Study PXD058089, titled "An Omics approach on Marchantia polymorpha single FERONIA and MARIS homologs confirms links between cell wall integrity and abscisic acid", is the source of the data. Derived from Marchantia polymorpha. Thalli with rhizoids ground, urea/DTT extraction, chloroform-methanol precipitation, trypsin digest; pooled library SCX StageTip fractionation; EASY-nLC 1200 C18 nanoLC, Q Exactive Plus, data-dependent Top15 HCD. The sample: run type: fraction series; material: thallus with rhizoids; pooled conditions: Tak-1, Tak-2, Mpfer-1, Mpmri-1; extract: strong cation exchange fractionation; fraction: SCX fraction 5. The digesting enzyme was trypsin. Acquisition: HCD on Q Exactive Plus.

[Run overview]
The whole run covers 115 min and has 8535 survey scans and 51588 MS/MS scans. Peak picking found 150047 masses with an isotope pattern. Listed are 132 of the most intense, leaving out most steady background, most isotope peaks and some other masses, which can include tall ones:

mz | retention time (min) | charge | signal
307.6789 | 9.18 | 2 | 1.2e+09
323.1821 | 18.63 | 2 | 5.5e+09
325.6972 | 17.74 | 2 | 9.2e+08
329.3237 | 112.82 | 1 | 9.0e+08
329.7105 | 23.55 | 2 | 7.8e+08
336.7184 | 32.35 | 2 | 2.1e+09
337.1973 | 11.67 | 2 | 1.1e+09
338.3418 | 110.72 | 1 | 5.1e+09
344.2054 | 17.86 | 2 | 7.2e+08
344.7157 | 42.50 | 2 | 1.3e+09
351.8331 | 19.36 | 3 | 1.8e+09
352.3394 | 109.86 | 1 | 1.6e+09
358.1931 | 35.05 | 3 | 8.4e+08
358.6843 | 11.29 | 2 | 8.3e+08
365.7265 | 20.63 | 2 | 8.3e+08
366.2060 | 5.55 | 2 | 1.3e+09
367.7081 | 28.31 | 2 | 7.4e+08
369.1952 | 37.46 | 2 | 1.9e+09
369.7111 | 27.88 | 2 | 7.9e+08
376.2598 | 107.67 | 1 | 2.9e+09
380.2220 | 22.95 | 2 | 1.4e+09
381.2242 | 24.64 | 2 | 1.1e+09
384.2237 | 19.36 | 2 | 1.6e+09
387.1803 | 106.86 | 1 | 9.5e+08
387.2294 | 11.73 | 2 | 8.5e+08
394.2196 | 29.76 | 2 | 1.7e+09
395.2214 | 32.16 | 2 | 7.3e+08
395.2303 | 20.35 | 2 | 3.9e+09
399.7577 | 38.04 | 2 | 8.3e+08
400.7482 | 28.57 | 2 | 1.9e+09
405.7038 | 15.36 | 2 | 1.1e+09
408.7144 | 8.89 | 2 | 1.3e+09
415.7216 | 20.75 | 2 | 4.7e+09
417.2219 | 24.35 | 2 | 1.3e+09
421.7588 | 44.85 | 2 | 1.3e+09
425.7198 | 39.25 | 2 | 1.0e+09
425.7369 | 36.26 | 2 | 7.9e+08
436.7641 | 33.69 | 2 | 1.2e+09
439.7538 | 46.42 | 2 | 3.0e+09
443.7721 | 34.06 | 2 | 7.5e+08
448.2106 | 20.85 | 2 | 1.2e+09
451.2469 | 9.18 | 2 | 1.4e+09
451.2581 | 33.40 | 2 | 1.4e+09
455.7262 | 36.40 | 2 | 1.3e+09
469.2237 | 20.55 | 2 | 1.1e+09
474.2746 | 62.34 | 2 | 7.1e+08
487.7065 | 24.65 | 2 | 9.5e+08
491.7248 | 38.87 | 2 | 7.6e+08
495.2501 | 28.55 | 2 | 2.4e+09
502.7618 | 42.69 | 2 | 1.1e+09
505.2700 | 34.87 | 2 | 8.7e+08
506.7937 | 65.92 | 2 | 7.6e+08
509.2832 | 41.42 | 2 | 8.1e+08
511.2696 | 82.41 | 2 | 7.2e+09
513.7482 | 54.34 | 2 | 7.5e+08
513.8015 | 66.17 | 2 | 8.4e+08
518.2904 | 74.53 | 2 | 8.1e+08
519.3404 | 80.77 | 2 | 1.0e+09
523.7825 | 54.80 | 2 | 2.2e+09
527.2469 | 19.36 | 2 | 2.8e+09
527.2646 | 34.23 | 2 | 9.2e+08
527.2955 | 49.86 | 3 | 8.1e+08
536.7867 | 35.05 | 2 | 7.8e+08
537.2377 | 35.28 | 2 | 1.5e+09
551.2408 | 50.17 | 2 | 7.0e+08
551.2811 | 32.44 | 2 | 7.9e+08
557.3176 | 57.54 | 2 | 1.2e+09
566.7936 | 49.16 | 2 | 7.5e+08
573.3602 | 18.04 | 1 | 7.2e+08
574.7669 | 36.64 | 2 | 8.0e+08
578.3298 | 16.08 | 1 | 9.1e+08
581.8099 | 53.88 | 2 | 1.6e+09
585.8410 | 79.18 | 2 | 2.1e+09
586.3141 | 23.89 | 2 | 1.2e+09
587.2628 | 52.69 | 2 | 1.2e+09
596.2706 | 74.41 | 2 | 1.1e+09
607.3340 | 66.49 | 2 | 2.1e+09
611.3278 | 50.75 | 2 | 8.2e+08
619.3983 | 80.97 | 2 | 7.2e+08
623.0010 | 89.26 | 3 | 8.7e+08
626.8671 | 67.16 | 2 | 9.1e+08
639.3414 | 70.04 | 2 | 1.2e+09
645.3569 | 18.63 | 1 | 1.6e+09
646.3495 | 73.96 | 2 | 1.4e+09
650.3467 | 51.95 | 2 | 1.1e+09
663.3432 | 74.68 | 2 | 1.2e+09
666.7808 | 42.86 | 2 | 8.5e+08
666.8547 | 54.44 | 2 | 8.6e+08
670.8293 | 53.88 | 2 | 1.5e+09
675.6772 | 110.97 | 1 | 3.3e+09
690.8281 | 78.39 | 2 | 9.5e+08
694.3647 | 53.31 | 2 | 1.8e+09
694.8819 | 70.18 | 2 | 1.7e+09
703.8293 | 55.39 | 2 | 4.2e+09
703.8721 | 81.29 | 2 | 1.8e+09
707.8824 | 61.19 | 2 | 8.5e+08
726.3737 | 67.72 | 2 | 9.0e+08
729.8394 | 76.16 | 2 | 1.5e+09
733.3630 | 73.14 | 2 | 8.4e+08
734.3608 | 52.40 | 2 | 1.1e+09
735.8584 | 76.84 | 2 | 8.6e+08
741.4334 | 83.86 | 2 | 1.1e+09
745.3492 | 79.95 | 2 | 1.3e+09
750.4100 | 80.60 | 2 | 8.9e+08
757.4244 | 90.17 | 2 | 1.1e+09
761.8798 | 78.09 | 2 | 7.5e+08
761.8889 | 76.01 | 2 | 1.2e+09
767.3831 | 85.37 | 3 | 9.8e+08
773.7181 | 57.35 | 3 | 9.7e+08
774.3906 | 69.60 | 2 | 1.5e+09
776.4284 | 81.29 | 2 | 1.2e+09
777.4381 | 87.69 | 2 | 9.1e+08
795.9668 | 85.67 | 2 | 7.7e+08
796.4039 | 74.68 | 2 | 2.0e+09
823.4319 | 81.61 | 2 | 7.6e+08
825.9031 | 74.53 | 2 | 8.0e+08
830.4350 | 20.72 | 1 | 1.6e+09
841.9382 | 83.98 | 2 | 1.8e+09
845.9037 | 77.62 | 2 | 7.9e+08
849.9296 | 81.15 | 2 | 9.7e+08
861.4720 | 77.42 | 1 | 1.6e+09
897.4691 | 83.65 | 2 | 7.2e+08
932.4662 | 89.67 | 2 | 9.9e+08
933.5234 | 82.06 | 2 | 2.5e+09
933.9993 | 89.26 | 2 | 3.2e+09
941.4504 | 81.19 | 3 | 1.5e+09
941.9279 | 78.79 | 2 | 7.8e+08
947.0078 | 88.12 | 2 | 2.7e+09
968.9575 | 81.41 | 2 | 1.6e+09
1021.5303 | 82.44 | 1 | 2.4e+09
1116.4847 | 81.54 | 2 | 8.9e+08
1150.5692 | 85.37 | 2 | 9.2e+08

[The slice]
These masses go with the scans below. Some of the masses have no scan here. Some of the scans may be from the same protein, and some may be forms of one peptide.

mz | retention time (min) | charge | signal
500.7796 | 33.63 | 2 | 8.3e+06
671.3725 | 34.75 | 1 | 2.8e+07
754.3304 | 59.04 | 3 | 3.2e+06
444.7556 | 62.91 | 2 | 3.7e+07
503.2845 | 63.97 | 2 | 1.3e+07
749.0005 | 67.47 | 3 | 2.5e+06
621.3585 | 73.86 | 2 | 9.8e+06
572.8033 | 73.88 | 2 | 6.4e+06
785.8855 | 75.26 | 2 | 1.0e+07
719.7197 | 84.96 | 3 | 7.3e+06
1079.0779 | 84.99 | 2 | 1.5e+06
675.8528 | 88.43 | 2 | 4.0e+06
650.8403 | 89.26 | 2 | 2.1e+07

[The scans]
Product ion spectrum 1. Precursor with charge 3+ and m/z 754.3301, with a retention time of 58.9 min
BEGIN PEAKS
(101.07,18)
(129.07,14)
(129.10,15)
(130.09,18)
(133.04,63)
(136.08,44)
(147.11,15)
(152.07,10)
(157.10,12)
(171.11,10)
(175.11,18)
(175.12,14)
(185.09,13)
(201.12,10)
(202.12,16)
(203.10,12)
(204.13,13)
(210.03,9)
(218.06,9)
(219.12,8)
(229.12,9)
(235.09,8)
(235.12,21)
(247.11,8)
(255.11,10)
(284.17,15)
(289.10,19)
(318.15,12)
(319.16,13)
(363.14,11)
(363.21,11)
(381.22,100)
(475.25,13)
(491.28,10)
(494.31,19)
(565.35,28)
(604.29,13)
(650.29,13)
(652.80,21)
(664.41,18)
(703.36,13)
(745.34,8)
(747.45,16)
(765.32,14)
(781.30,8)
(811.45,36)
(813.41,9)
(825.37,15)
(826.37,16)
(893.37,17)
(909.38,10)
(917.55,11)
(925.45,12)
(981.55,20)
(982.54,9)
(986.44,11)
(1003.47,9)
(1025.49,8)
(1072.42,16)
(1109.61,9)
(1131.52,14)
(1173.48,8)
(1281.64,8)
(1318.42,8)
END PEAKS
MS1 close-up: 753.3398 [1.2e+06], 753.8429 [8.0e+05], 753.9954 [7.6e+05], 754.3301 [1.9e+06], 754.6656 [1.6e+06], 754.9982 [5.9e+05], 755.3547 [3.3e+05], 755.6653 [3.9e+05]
Matched peaks: y(1) +K (147.11); y(2) +H (284.17); y(3) +P (381.22); y(4) +L (494.31); y(5) +A (565.35); y(6) +V (664.41); y(7) +M(+15.99) (811.45); y(9) +GI (981.55); y(9)^2 (491.28); y(11) +GA (1109.61); y(16)^2 (813.41); y(19)^2 +GC(+57.02)E (986.44); b(2) +GA (129.07); b(3) +C(+57.02) (289.10); y(1)-18 (129.10); y(1)-17 (130.09); y(3)-18 (363.21); y(7)-64 (747.45); y(9)-64 (917.55); a(2) (101.07); internal GIM(+15.99) (318.15); Imm-C(cam) (133.04)
Proposed sequence: GAC(+57.02)GC(+57.02)EENTGDGAGIM(+15.99)VALPHK selected as M+1 98%
Source protein: glutamate synthase (NADH) (Mp_1g25420, A0AAF6AU64)

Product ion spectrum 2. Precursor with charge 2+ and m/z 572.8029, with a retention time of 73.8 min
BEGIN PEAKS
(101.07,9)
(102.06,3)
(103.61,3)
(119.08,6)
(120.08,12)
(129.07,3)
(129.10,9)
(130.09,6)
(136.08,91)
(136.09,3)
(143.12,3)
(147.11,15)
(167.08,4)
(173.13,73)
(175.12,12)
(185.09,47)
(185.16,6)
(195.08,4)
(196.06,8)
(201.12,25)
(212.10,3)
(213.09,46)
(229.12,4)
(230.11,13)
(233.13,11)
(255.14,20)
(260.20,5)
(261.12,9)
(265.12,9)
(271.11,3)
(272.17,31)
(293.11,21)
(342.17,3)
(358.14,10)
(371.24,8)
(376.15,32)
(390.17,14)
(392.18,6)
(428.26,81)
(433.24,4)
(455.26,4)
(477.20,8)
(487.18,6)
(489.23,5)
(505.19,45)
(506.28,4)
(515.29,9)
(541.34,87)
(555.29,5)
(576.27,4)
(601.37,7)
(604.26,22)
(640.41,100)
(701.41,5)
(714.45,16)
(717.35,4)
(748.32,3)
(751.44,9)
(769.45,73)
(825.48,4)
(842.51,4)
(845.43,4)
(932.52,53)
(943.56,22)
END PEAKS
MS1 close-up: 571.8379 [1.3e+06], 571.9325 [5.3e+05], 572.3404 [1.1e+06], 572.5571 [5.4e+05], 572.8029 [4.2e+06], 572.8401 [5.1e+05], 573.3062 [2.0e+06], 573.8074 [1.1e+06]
Matched peaks: y(1) +R (175.12); y(2) +P (272.17); y(3) +V (371.24); y(4) +G (428.26); y(5) +L (541.34); y(6) +V (640.41); y(7) +E (769.45); y(8) +Y (932.52); y(9)^2 +P (515.29); b(2) +DP (213.09); b(3) +Y (376.15); b(4) +E (505.19); b(5) +V (604.26); b(6) +L (717.35); y(2)-17 (255.14); y(7)-18 (751.44); y(9)-18^2 (506.28); b(2)-18 (195.08); b(3)-18 (358.14); b(4)-18 (487.18); a(2) (185.09); a(4) (477.20); a(5) (576.27); internal EV-28 (201.12); internal EV (229.12); internal PY-28 (233.13); internal PY (261.12); internal YE-28 (265.12); internal YE (293.11); internal PYE (390.17); internal YEV (392.18); internal PYEV (489.23); Imm-E (102.06); Imm-Y (136.08)
Proposed sequence: DPYEVLGVPR 99%
Source protein: J domain-containing protein (AXG93_4360s1070, A0A176W3W5)

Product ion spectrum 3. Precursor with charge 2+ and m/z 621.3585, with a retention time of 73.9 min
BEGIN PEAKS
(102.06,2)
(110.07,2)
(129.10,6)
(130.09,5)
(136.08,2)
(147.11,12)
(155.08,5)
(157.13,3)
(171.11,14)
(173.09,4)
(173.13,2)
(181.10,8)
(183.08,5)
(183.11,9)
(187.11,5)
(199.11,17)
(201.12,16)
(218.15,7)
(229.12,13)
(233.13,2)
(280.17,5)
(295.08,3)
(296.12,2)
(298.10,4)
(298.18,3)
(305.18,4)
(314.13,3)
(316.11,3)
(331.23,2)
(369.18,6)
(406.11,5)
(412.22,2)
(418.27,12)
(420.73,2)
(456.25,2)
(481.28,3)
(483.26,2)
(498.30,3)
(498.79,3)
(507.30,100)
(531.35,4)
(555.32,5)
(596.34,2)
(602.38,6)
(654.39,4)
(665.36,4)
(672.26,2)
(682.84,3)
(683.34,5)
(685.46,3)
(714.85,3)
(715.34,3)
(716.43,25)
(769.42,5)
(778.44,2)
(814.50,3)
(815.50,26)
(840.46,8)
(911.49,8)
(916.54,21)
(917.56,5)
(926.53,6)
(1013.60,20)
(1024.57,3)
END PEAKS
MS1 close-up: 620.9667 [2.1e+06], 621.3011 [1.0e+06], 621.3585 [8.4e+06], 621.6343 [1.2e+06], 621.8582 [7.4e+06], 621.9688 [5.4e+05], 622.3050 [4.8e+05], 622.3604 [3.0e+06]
Matched peaks: y(1) +K (147.11); y(2) +A (218.15); y(3) +I (331.23); y(4) +S (418.27); y(5) +L (531.35); y(6) +A (602.38); y(7) +N (716.43); y(8) +V (815.50); y(9) +T (916.54); y(10) +P (1013.60); y(10)^2 (507.30); b(2) +LD (229.12); b(10) (1024.57); y(1)-18 (129.10); y(1)-17 (130.09); y(10)-18^2 (498.30); y(10)-17^2 (498.79); a(2) (201.12); a(3) (298.18); internal PT-28 (171.11); internal PT-18 (181.10); internal PT (199.11); internal DPT-18 (296.12); internal DPT (314.13); internal PTVN (412.22); internal PTVNA (483.26); internal PTVNAL (596.34)
Proposed sequence: LDPTVNALSIAK 99%
Source protein: J domain-containing protein (AXG93_4360s1070, A0A176W3W5)
Likely also present: EADVQM(+15.99)M(+15.99)LAADVHLGTK, charge 3, m/z 620.97; its peaks: y(3) (305.18); b(3) (316.11); y(5) (555.32); y(6) (654.39); y(7) (769.42); y(8) (840.46); y(9) (911.49)

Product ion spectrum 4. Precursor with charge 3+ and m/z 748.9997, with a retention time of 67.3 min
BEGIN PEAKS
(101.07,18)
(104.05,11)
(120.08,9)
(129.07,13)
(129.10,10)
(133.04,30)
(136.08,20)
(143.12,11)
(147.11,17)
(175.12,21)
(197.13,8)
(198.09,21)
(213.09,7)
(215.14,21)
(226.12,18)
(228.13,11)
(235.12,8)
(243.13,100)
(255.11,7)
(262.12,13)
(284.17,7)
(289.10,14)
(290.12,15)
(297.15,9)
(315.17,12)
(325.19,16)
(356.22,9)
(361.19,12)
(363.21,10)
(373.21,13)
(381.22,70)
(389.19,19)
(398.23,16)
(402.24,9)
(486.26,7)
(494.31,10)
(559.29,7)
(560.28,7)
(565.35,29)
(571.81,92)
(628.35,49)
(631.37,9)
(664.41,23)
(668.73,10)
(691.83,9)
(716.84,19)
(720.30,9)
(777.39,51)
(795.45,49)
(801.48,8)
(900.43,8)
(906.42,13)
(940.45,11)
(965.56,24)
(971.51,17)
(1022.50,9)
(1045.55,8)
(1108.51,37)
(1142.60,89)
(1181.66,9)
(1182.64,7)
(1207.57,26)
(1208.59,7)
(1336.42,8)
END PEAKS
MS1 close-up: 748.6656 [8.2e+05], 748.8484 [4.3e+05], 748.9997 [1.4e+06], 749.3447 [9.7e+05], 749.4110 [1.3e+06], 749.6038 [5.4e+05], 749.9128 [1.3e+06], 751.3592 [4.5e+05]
Matched peaks: y(1) +K (147.11); y(2) +H (284.17); y(3) +P (381.22); y(4) +L (494.31); y(5) +A (565.35); y(6) +V (664.41); y(7) +M (795.45); y(7)^2 (398.23); y(9) +GI (965.56); b(2) +GA (129.07); b(3) +C(+57.02) (289.10); y(1)-18 (129.10); y(3)-18 (363.21); a(2) (101.07); Imm-M (104.05); Imm-C(cam) (133.04)
Proposed sequence: GAC(+57.02)GC(+57.02)EENTGDGAGIMVALPHK selected as M+1 90%
Source protein: glutamate synthase (NADH) (Mp_1g25420, A0AAF6AU64)

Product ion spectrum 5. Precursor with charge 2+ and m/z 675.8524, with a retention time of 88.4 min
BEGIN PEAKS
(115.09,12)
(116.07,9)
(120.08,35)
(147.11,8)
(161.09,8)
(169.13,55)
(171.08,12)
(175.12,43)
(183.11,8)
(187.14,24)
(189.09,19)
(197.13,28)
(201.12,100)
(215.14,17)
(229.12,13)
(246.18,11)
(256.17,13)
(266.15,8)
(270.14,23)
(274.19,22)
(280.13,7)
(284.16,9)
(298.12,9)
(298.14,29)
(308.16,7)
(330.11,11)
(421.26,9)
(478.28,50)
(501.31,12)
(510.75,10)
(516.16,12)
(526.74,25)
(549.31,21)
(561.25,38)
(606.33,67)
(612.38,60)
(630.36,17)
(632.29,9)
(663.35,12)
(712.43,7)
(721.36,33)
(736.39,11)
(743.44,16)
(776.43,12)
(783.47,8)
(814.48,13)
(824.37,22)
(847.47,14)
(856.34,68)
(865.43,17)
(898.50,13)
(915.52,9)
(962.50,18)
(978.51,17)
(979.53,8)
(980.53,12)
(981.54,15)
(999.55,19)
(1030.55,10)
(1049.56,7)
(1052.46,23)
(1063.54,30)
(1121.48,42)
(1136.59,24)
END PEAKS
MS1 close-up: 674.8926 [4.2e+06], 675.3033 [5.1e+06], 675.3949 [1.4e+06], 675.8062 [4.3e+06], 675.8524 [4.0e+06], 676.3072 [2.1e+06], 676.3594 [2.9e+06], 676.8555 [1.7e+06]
Matched peaks: y(1) +R (175.12); y(2) +V (274.19); y(5) +EM(+15.99)L (663.35); y(6) +L (776.43); y(7) +A (847.47); y(8) +D (962.50); y(9) +T (1063.54); b(2) +ST (189.09); y(6)-64 (712.43); y(7)-64 (783.47); y(8)-64 (898.50); y(9)-64 (999.55); b(2)-18 (171.08); b(3)-18 (270.14); a(2) (161.09)
Proposed sequence: STVTDALEM(+15.99)LVR 99%
Source protein: glutamate synthase (NADH) (Mp_1g25420, A0AAF6AU64)

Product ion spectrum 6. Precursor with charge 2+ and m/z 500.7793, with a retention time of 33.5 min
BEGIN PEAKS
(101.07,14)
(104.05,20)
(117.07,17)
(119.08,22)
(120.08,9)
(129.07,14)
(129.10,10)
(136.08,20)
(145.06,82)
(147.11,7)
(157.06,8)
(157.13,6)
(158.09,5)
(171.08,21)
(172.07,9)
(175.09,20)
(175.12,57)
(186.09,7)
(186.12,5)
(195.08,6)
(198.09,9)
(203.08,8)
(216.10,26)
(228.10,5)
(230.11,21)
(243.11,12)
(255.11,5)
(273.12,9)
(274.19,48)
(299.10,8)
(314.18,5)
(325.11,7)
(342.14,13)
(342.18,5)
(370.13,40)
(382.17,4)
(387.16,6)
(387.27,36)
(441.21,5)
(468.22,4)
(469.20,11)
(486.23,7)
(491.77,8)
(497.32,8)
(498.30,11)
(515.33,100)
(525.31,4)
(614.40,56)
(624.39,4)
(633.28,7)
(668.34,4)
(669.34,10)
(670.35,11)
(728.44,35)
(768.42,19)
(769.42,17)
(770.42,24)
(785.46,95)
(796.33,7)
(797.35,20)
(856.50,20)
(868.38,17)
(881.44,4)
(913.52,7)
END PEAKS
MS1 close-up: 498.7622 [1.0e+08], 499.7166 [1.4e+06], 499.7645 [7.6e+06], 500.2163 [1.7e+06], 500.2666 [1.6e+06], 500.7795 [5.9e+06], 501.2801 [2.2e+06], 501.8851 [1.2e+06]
Matched peaks: y(1) +R (175.12); y(2) +V (274.19); y(3) +L (387.27); y(4) +Q (515.33); y(5) +V (614.40); y(6) +N (728.44); y(7) +G (785.46); y(8) +A (856.50); y(9) +G (913.52); b(2) +SG (145.06); b(3) +A (216.10); b(4) +G (273.12); b(5) +N (387.16); b(6) +V (486.23); y(1)-17 (158.09); y(4)-18 (497.32); y(4)-17 (498.30); b(3)-18 (198.09); b(4)-18 (255.11); b(5)-17 (370.13); b(6)-17 (469.20); a(2) (117.07); p-18^2 (491.77); internal GA (129.07); internal GN (172.07); internal GAG (186.09); internal AGN (243.11); internal NVQ (342.18); Imm-Q (101.07)
Proposed sequence: SGAGNVQLVR 99%
Source protein: Plastid lipid-associated protein/fibrillin conserved domain-containing protein (AXG93_2471s1070, A0A176W130)

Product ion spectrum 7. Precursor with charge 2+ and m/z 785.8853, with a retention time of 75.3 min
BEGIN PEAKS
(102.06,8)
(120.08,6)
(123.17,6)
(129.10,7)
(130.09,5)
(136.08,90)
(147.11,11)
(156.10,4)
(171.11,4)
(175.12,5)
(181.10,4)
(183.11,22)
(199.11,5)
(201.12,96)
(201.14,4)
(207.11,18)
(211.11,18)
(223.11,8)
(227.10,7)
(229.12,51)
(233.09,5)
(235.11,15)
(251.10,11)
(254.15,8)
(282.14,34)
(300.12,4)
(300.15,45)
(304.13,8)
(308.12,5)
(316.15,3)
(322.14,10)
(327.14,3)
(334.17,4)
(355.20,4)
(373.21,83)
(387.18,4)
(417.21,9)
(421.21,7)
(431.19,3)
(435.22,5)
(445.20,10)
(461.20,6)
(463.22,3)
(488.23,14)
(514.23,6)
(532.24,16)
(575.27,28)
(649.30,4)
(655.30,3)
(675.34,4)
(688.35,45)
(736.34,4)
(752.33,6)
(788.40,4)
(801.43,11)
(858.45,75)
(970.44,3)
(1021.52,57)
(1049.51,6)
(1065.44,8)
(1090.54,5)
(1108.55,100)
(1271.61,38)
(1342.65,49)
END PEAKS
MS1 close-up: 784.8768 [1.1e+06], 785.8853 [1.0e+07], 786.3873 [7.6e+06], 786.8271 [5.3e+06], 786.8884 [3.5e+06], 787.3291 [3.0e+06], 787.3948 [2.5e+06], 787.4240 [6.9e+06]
Matched peaks: y(1) +K (147.11); y(3) +PE (373.21); y(4) +D (488.23); y(5) +S (575.27); y(6) +L (688.35); y(7) +I (801.43); y(8) +G (858.45); y(9) +Y (1021.52); y(10) +S (1108.55); y(11) +Y (1271.61); y(12) +A (1342.65); b(2) +EV (229.12); b(3) +A (300.15); b(4) +Y (463.22); y(1)-18 (129.10); y(1)-17 (130.09); y(3)-18 (355.20); y(10)-18 (1090.54); b(2)-18 (211.11); b(3)-18 (282.14); b(4)-18 (445.20); b(5)-18 (532.24); b(7)-18 (752.33); a(1) (102.06); a(2) (201.12); a(4) (435.22); internal VA (171.11); internal PE-28 (199.11); internal AY-28 (207.11); internal YS-28 (223.11); internal PE (227.10); internal YS-18 (233.09); internal AY (235.11); internal YS (251.10); internal AYS-18 (304.13); internal SYG (308.12); internal LSD (316.15); internal AYS (322.14); internal VAY (334.17); internal VAYS (421.21); Imm-Y (136.08)
Proposed sequence: EVAYSYGILSDPEK 99%
Source protein: J domain-containing protein (AXG93_4360s1070, A0A176W3W5)

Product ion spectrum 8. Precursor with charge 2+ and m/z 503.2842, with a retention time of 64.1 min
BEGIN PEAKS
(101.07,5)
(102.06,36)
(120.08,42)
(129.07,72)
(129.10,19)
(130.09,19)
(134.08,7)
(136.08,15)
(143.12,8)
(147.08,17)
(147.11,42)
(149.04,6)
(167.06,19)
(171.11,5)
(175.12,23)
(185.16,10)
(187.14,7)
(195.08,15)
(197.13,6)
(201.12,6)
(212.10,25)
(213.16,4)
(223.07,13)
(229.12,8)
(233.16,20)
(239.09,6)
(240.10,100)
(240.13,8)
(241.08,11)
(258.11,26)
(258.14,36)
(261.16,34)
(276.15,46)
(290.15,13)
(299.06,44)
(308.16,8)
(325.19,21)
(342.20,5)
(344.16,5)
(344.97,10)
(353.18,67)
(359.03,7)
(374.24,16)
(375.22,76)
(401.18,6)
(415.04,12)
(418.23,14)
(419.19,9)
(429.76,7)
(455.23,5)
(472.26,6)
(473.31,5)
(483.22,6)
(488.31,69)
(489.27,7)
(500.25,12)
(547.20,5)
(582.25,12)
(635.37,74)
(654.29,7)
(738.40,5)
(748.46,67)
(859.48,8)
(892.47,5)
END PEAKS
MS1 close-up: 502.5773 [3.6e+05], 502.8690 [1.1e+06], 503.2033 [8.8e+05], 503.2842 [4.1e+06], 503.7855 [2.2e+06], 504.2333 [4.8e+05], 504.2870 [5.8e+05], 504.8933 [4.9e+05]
Matched peaks: y(1) +K (147.11); y(2) +E (276.15); y(3) +V (375.22); y(4) +I (488.31); y(5) +F (635.37); y(6) +L (748.46); b(2) +EQ (258.11); y(1)-18 (129.10); y(1)-17 (130.09); y(2)-18 (258.14); y(7)-18^2 (429.76); b(2)-18 (240.10); b(2)-17 (241.08); b(3)-18 (353.18); b(4)-18 (500.25); a(1) (102.06); internal IV-28 (185.16); internal VE-28 (201.12); internal IV (213.16); internal VE (229.12); internal LF-28 (233.16); internal LF (261.16); internal IVE (342.20); internal LFI (374.24); internal LFIV (473.31); internal FIVE (489.27); Imm-Q (101.07); Imm-F (120.08)
Proposed sequence: EQLFIVEK 99%
Source protein: Plastid lipid-associated protein/fibrillin conserved domain-containing protein (AXG93_2471s1070, A0A176W130)

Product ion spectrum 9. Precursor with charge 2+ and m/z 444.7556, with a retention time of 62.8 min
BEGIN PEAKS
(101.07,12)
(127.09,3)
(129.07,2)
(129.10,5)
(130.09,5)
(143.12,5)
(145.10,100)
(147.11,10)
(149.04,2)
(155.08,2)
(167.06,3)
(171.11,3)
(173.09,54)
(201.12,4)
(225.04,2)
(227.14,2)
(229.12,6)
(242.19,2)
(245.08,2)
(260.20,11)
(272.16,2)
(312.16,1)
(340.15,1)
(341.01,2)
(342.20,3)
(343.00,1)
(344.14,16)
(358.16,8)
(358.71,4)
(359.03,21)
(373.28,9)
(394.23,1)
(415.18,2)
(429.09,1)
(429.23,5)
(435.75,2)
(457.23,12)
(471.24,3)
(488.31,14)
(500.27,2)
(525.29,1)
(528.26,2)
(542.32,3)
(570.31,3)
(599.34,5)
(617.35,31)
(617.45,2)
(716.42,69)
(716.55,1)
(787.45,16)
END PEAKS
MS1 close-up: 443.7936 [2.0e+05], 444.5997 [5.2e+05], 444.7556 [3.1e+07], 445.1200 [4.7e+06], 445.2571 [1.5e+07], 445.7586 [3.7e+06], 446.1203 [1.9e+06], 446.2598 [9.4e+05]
Matched peaks: y(1) +K (147.11); y(2) +L (260.20); y(3) +L (373.28); y(4) +D (488.31); y(5) +E (617.35); y(6) +V (716.42); y(6)^2 (358.71); y(7) +A (787.45); y(7)^2 (394.23); b(2) +TA (173.09); b(3) +V (272.16); y(1)-18 (129.10); y(1)-17 (130.09); y(2)-18 (242.19); y(5)-18 (599.34); b(2)-18 (155.08); a(2) (145.10); p-18^2 (435.75); internal AV-28 (143.12); internal AV (171.11); internal VE-28 (201.12); internal VE (229.12); internal ED (245.08); internal DLL (342.20); internal VED (344.14); internal EDL (358.16); internal AVED (415.18); internal VEDL (457.23); internal EDLL (471.24)
Proposed sequence: TAVEDLLK 99%
Source protein: J domain-containing protein (AXG93_4360s1070, A0A176W3W5)

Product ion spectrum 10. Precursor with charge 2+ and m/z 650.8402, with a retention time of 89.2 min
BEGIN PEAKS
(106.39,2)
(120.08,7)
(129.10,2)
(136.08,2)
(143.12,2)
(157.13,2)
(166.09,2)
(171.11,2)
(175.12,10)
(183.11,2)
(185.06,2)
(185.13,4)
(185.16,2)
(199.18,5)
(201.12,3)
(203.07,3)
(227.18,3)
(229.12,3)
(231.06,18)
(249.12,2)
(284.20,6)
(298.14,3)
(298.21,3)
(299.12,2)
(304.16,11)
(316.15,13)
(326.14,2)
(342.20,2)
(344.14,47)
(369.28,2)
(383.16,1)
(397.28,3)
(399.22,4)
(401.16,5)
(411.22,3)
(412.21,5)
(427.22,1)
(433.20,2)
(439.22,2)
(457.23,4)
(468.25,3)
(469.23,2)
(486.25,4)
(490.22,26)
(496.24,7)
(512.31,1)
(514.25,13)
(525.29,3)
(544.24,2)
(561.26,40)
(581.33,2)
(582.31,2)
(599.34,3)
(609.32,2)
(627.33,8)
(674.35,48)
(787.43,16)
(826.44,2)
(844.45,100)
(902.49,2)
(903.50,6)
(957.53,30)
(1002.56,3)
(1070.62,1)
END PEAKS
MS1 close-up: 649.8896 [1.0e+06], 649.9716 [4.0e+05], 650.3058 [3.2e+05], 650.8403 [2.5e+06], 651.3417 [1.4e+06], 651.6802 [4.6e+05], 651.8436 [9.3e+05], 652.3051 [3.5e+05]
Matched peaks: y(1) +R (175.12); y(2) +E (304.16); y(3) +E (433.20); y(4) +G (490.22); y(5) +A (561.26); y(6) +I (674.35); y(7) +L (787.43); y(8) +G (844.45); y(9) +L (957.53); y(10) +L (1070.62); b(2) +DD (231.06); b(3) +L (344.14); b(4) +L (457.23); b(5) +G (514.25); b(6) +L (627.33); y(5)-17 (544.24); y(8)-18 (826.44); b(3)-18 (326.14); b(4)-18 (439.22); b(5)-18 (496.24); b(6)-18 (609.32); a(2) (203.07); a(3) (316.15); a(5) (486.25); a(6) (599.34); internal LG-28 (143.12); internal IA-28 (157.13); internal LG (171.11); internal IA (185.13); internal LL-28 (199.18); internal DL-28 (201.12); internal LL (227.18); internal DL (229.12); internal LLG (284.20); internal LIA (298.21); internal DLL (342.20); internal LLGL (397.28); internal DLLG (399.22)
Proposed sequence: DDLLGLIAGEER 99%
Source protein: Plastid lipid-associated protein/fibrillin conserved domain-containing protein (AXG93_2471s1070, A0A176W130)

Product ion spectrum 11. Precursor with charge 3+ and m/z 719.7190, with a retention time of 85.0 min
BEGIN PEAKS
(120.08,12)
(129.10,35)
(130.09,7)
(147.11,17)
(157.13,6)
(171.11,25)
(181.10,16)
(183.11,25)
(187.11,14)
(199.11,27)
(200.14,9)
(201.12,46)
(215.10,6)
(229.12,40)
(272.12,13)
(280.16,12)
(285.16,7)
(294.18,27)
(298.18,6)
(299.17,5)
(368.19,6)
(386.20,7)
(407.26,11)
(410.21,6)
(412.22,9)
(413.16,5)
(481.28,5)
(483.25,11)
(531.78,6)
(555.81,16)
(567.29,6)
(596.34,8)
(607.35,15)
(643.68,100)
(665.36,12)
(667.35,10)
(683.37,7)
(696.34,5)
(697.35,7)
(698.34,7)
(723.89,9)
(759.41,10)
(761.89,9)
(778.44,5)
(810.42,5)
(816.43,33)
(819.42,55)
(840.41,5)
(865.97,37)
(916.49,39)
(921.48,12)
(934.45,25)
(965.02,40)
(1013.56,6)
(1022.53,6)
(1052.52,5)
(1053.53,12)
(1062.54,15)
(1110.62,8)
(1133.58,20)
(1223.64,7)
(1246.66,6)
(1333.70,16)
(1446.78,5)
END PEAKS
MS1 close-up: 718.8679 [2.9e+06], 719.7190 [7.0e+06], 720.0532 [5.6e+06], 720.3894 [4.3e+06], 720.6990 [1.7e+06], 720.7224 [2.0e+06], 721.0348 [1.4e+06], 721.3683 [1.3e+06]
Relative to scan 3, this peptide measures about 915.43 Da heavier. The peaks in common include that scan's b(2) and y(1). Moved by the same mass, divided by the ion's charge: scan 3's y(2) to 1133.58 (y(10) here), y(3) to 1246.66 (y(11) here), y(4) to 1333.70 (y(12) here), y(5) to 1446.78 (y(13) here), y(10)^2 to 965.02 (y(18)^2 here).
Matched peaks: y(1) +K (147.11); y(2) +F (294.18); y(3) +I (407.26); y(5) +AE (607.35); y(7) +PD (819.42); y(7)^2 (410.21); y(8) +D (934.45); y(9) +K (1062.54); y(9)^2 (531.78); y(10) +A (1133.58); y(10)^2 (567.29); y(11) +I (1246.66); y(12) +S (1333.70); y(12)^2 (667.35); y(13) +L (1446.78); y(13)^2 (723.89); y(14)^2 +A (759.41); y(15)^2 +N (816.43); y(16)^2 +V (865.97); y(17)^2 +T (916.49); y(18)^2 +P (965.02); y(18)^3 (643.68); y(19)^2 +D (1022.53); b(2) +LD (229.12); y(1)-18 (129.10); y(1)-17 (130.09); a(2) (201.12); a(3) (298.18); internal PT-28 (171.11); internal PT-18 (181.10); internal PT (199.11); internal AK (200.14); internal VNA (285.16); internal NAL (299.17); internal TVNA (386.20); internal PTVN (412.22); internal PDAE (413.16); internal PTVNA (483.25); internal PTVNAL (596.34); Imm-F (120.08)
Proposed sequence: LDPTVNALSIAKDPDAEIFK 99%
Source protein: J domain-containing protein (AXG93_4360s1070, A0A176W3W5)

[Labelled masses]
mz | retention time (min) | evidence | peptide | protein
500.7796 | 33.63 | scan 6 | SGAGNVQLVR | Plastid lipid-associated protein/fibrillin conserved domain-containing protein (A0A176W130)
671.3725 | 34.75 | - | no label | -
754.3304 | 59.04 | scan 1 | GAC(+57.02)GC(+57.02)EENTGDGAGIM(+15.99)VALPHK selected as M+1 | glutamate synthase (NADH) (A0AAF6AU64)
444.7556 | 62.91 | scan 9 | TAVEDLLK | J domain-containing protein (A0A176W3W5)
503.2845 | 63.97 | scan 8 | EQLFIVEK | Plastid lipid-associated protein/fibrillin conserved domain-containing protein (A0A176W130)
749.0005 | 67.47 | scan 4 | GAC(+57.02)GC(+57.02)EENTGDGAGIMVALPHK selected as M+1 | glutamate synthase (NADH) (A0AAF6AU64)
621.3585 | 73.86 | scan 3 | LDPTVNALSIAK | J domain-containing protein (A0A176W3W5)
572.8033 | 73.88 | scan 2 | DPYEVLGVPR | J domain-containing protein (A0A176W3W5)
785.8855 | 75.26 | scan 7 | EVAYSYGILSDPEK | J domain-containing protein (A0A176W3W5)
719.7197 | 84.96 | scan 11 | LDPTVNALSIAKDPDAEIFK | J domain-containing protein (A0A176W3W5)
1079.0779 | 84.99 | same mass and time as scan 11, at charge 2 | LDPTVNALSIAKDPDAEIFK | J domain-containing protein (A0A176W3W5)
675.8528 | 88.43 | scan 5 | STVTDALEM(+15.99)LVR | glutamate synthase (NADH) (A0AAF6AU64)
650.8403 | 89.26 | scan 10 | DDLLGLIAGEER | Plastid lipid-associated protein/fibrillin conserved domain-containing protein (A0A176W130)

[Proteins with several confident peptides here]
- Scans 1, 4 and 5: 2 peptides of glutamate synthase (NADH) (Mp_1g25420, A0AAF6AU64). These scans cover residues 155-166 and 171-192 of its 2331 residues.
- Scans 2, 3, 7, 9 and 11: 5 peptides of J domain-containing protein (AXG93_4360s1070, A0A176W3W5). These scans cover residues 20-29, 64-77, 228-247 and 337-344 of its 420 residues.
- Scans 6, 8 and 10: 3 peptides of Plastid lipid-associated protein/fibrillin conserved domain-containing protein (AXG93_2471s1070, A0A176W130). These scans cover residues 42-63 and 111-118 of its 224 residues.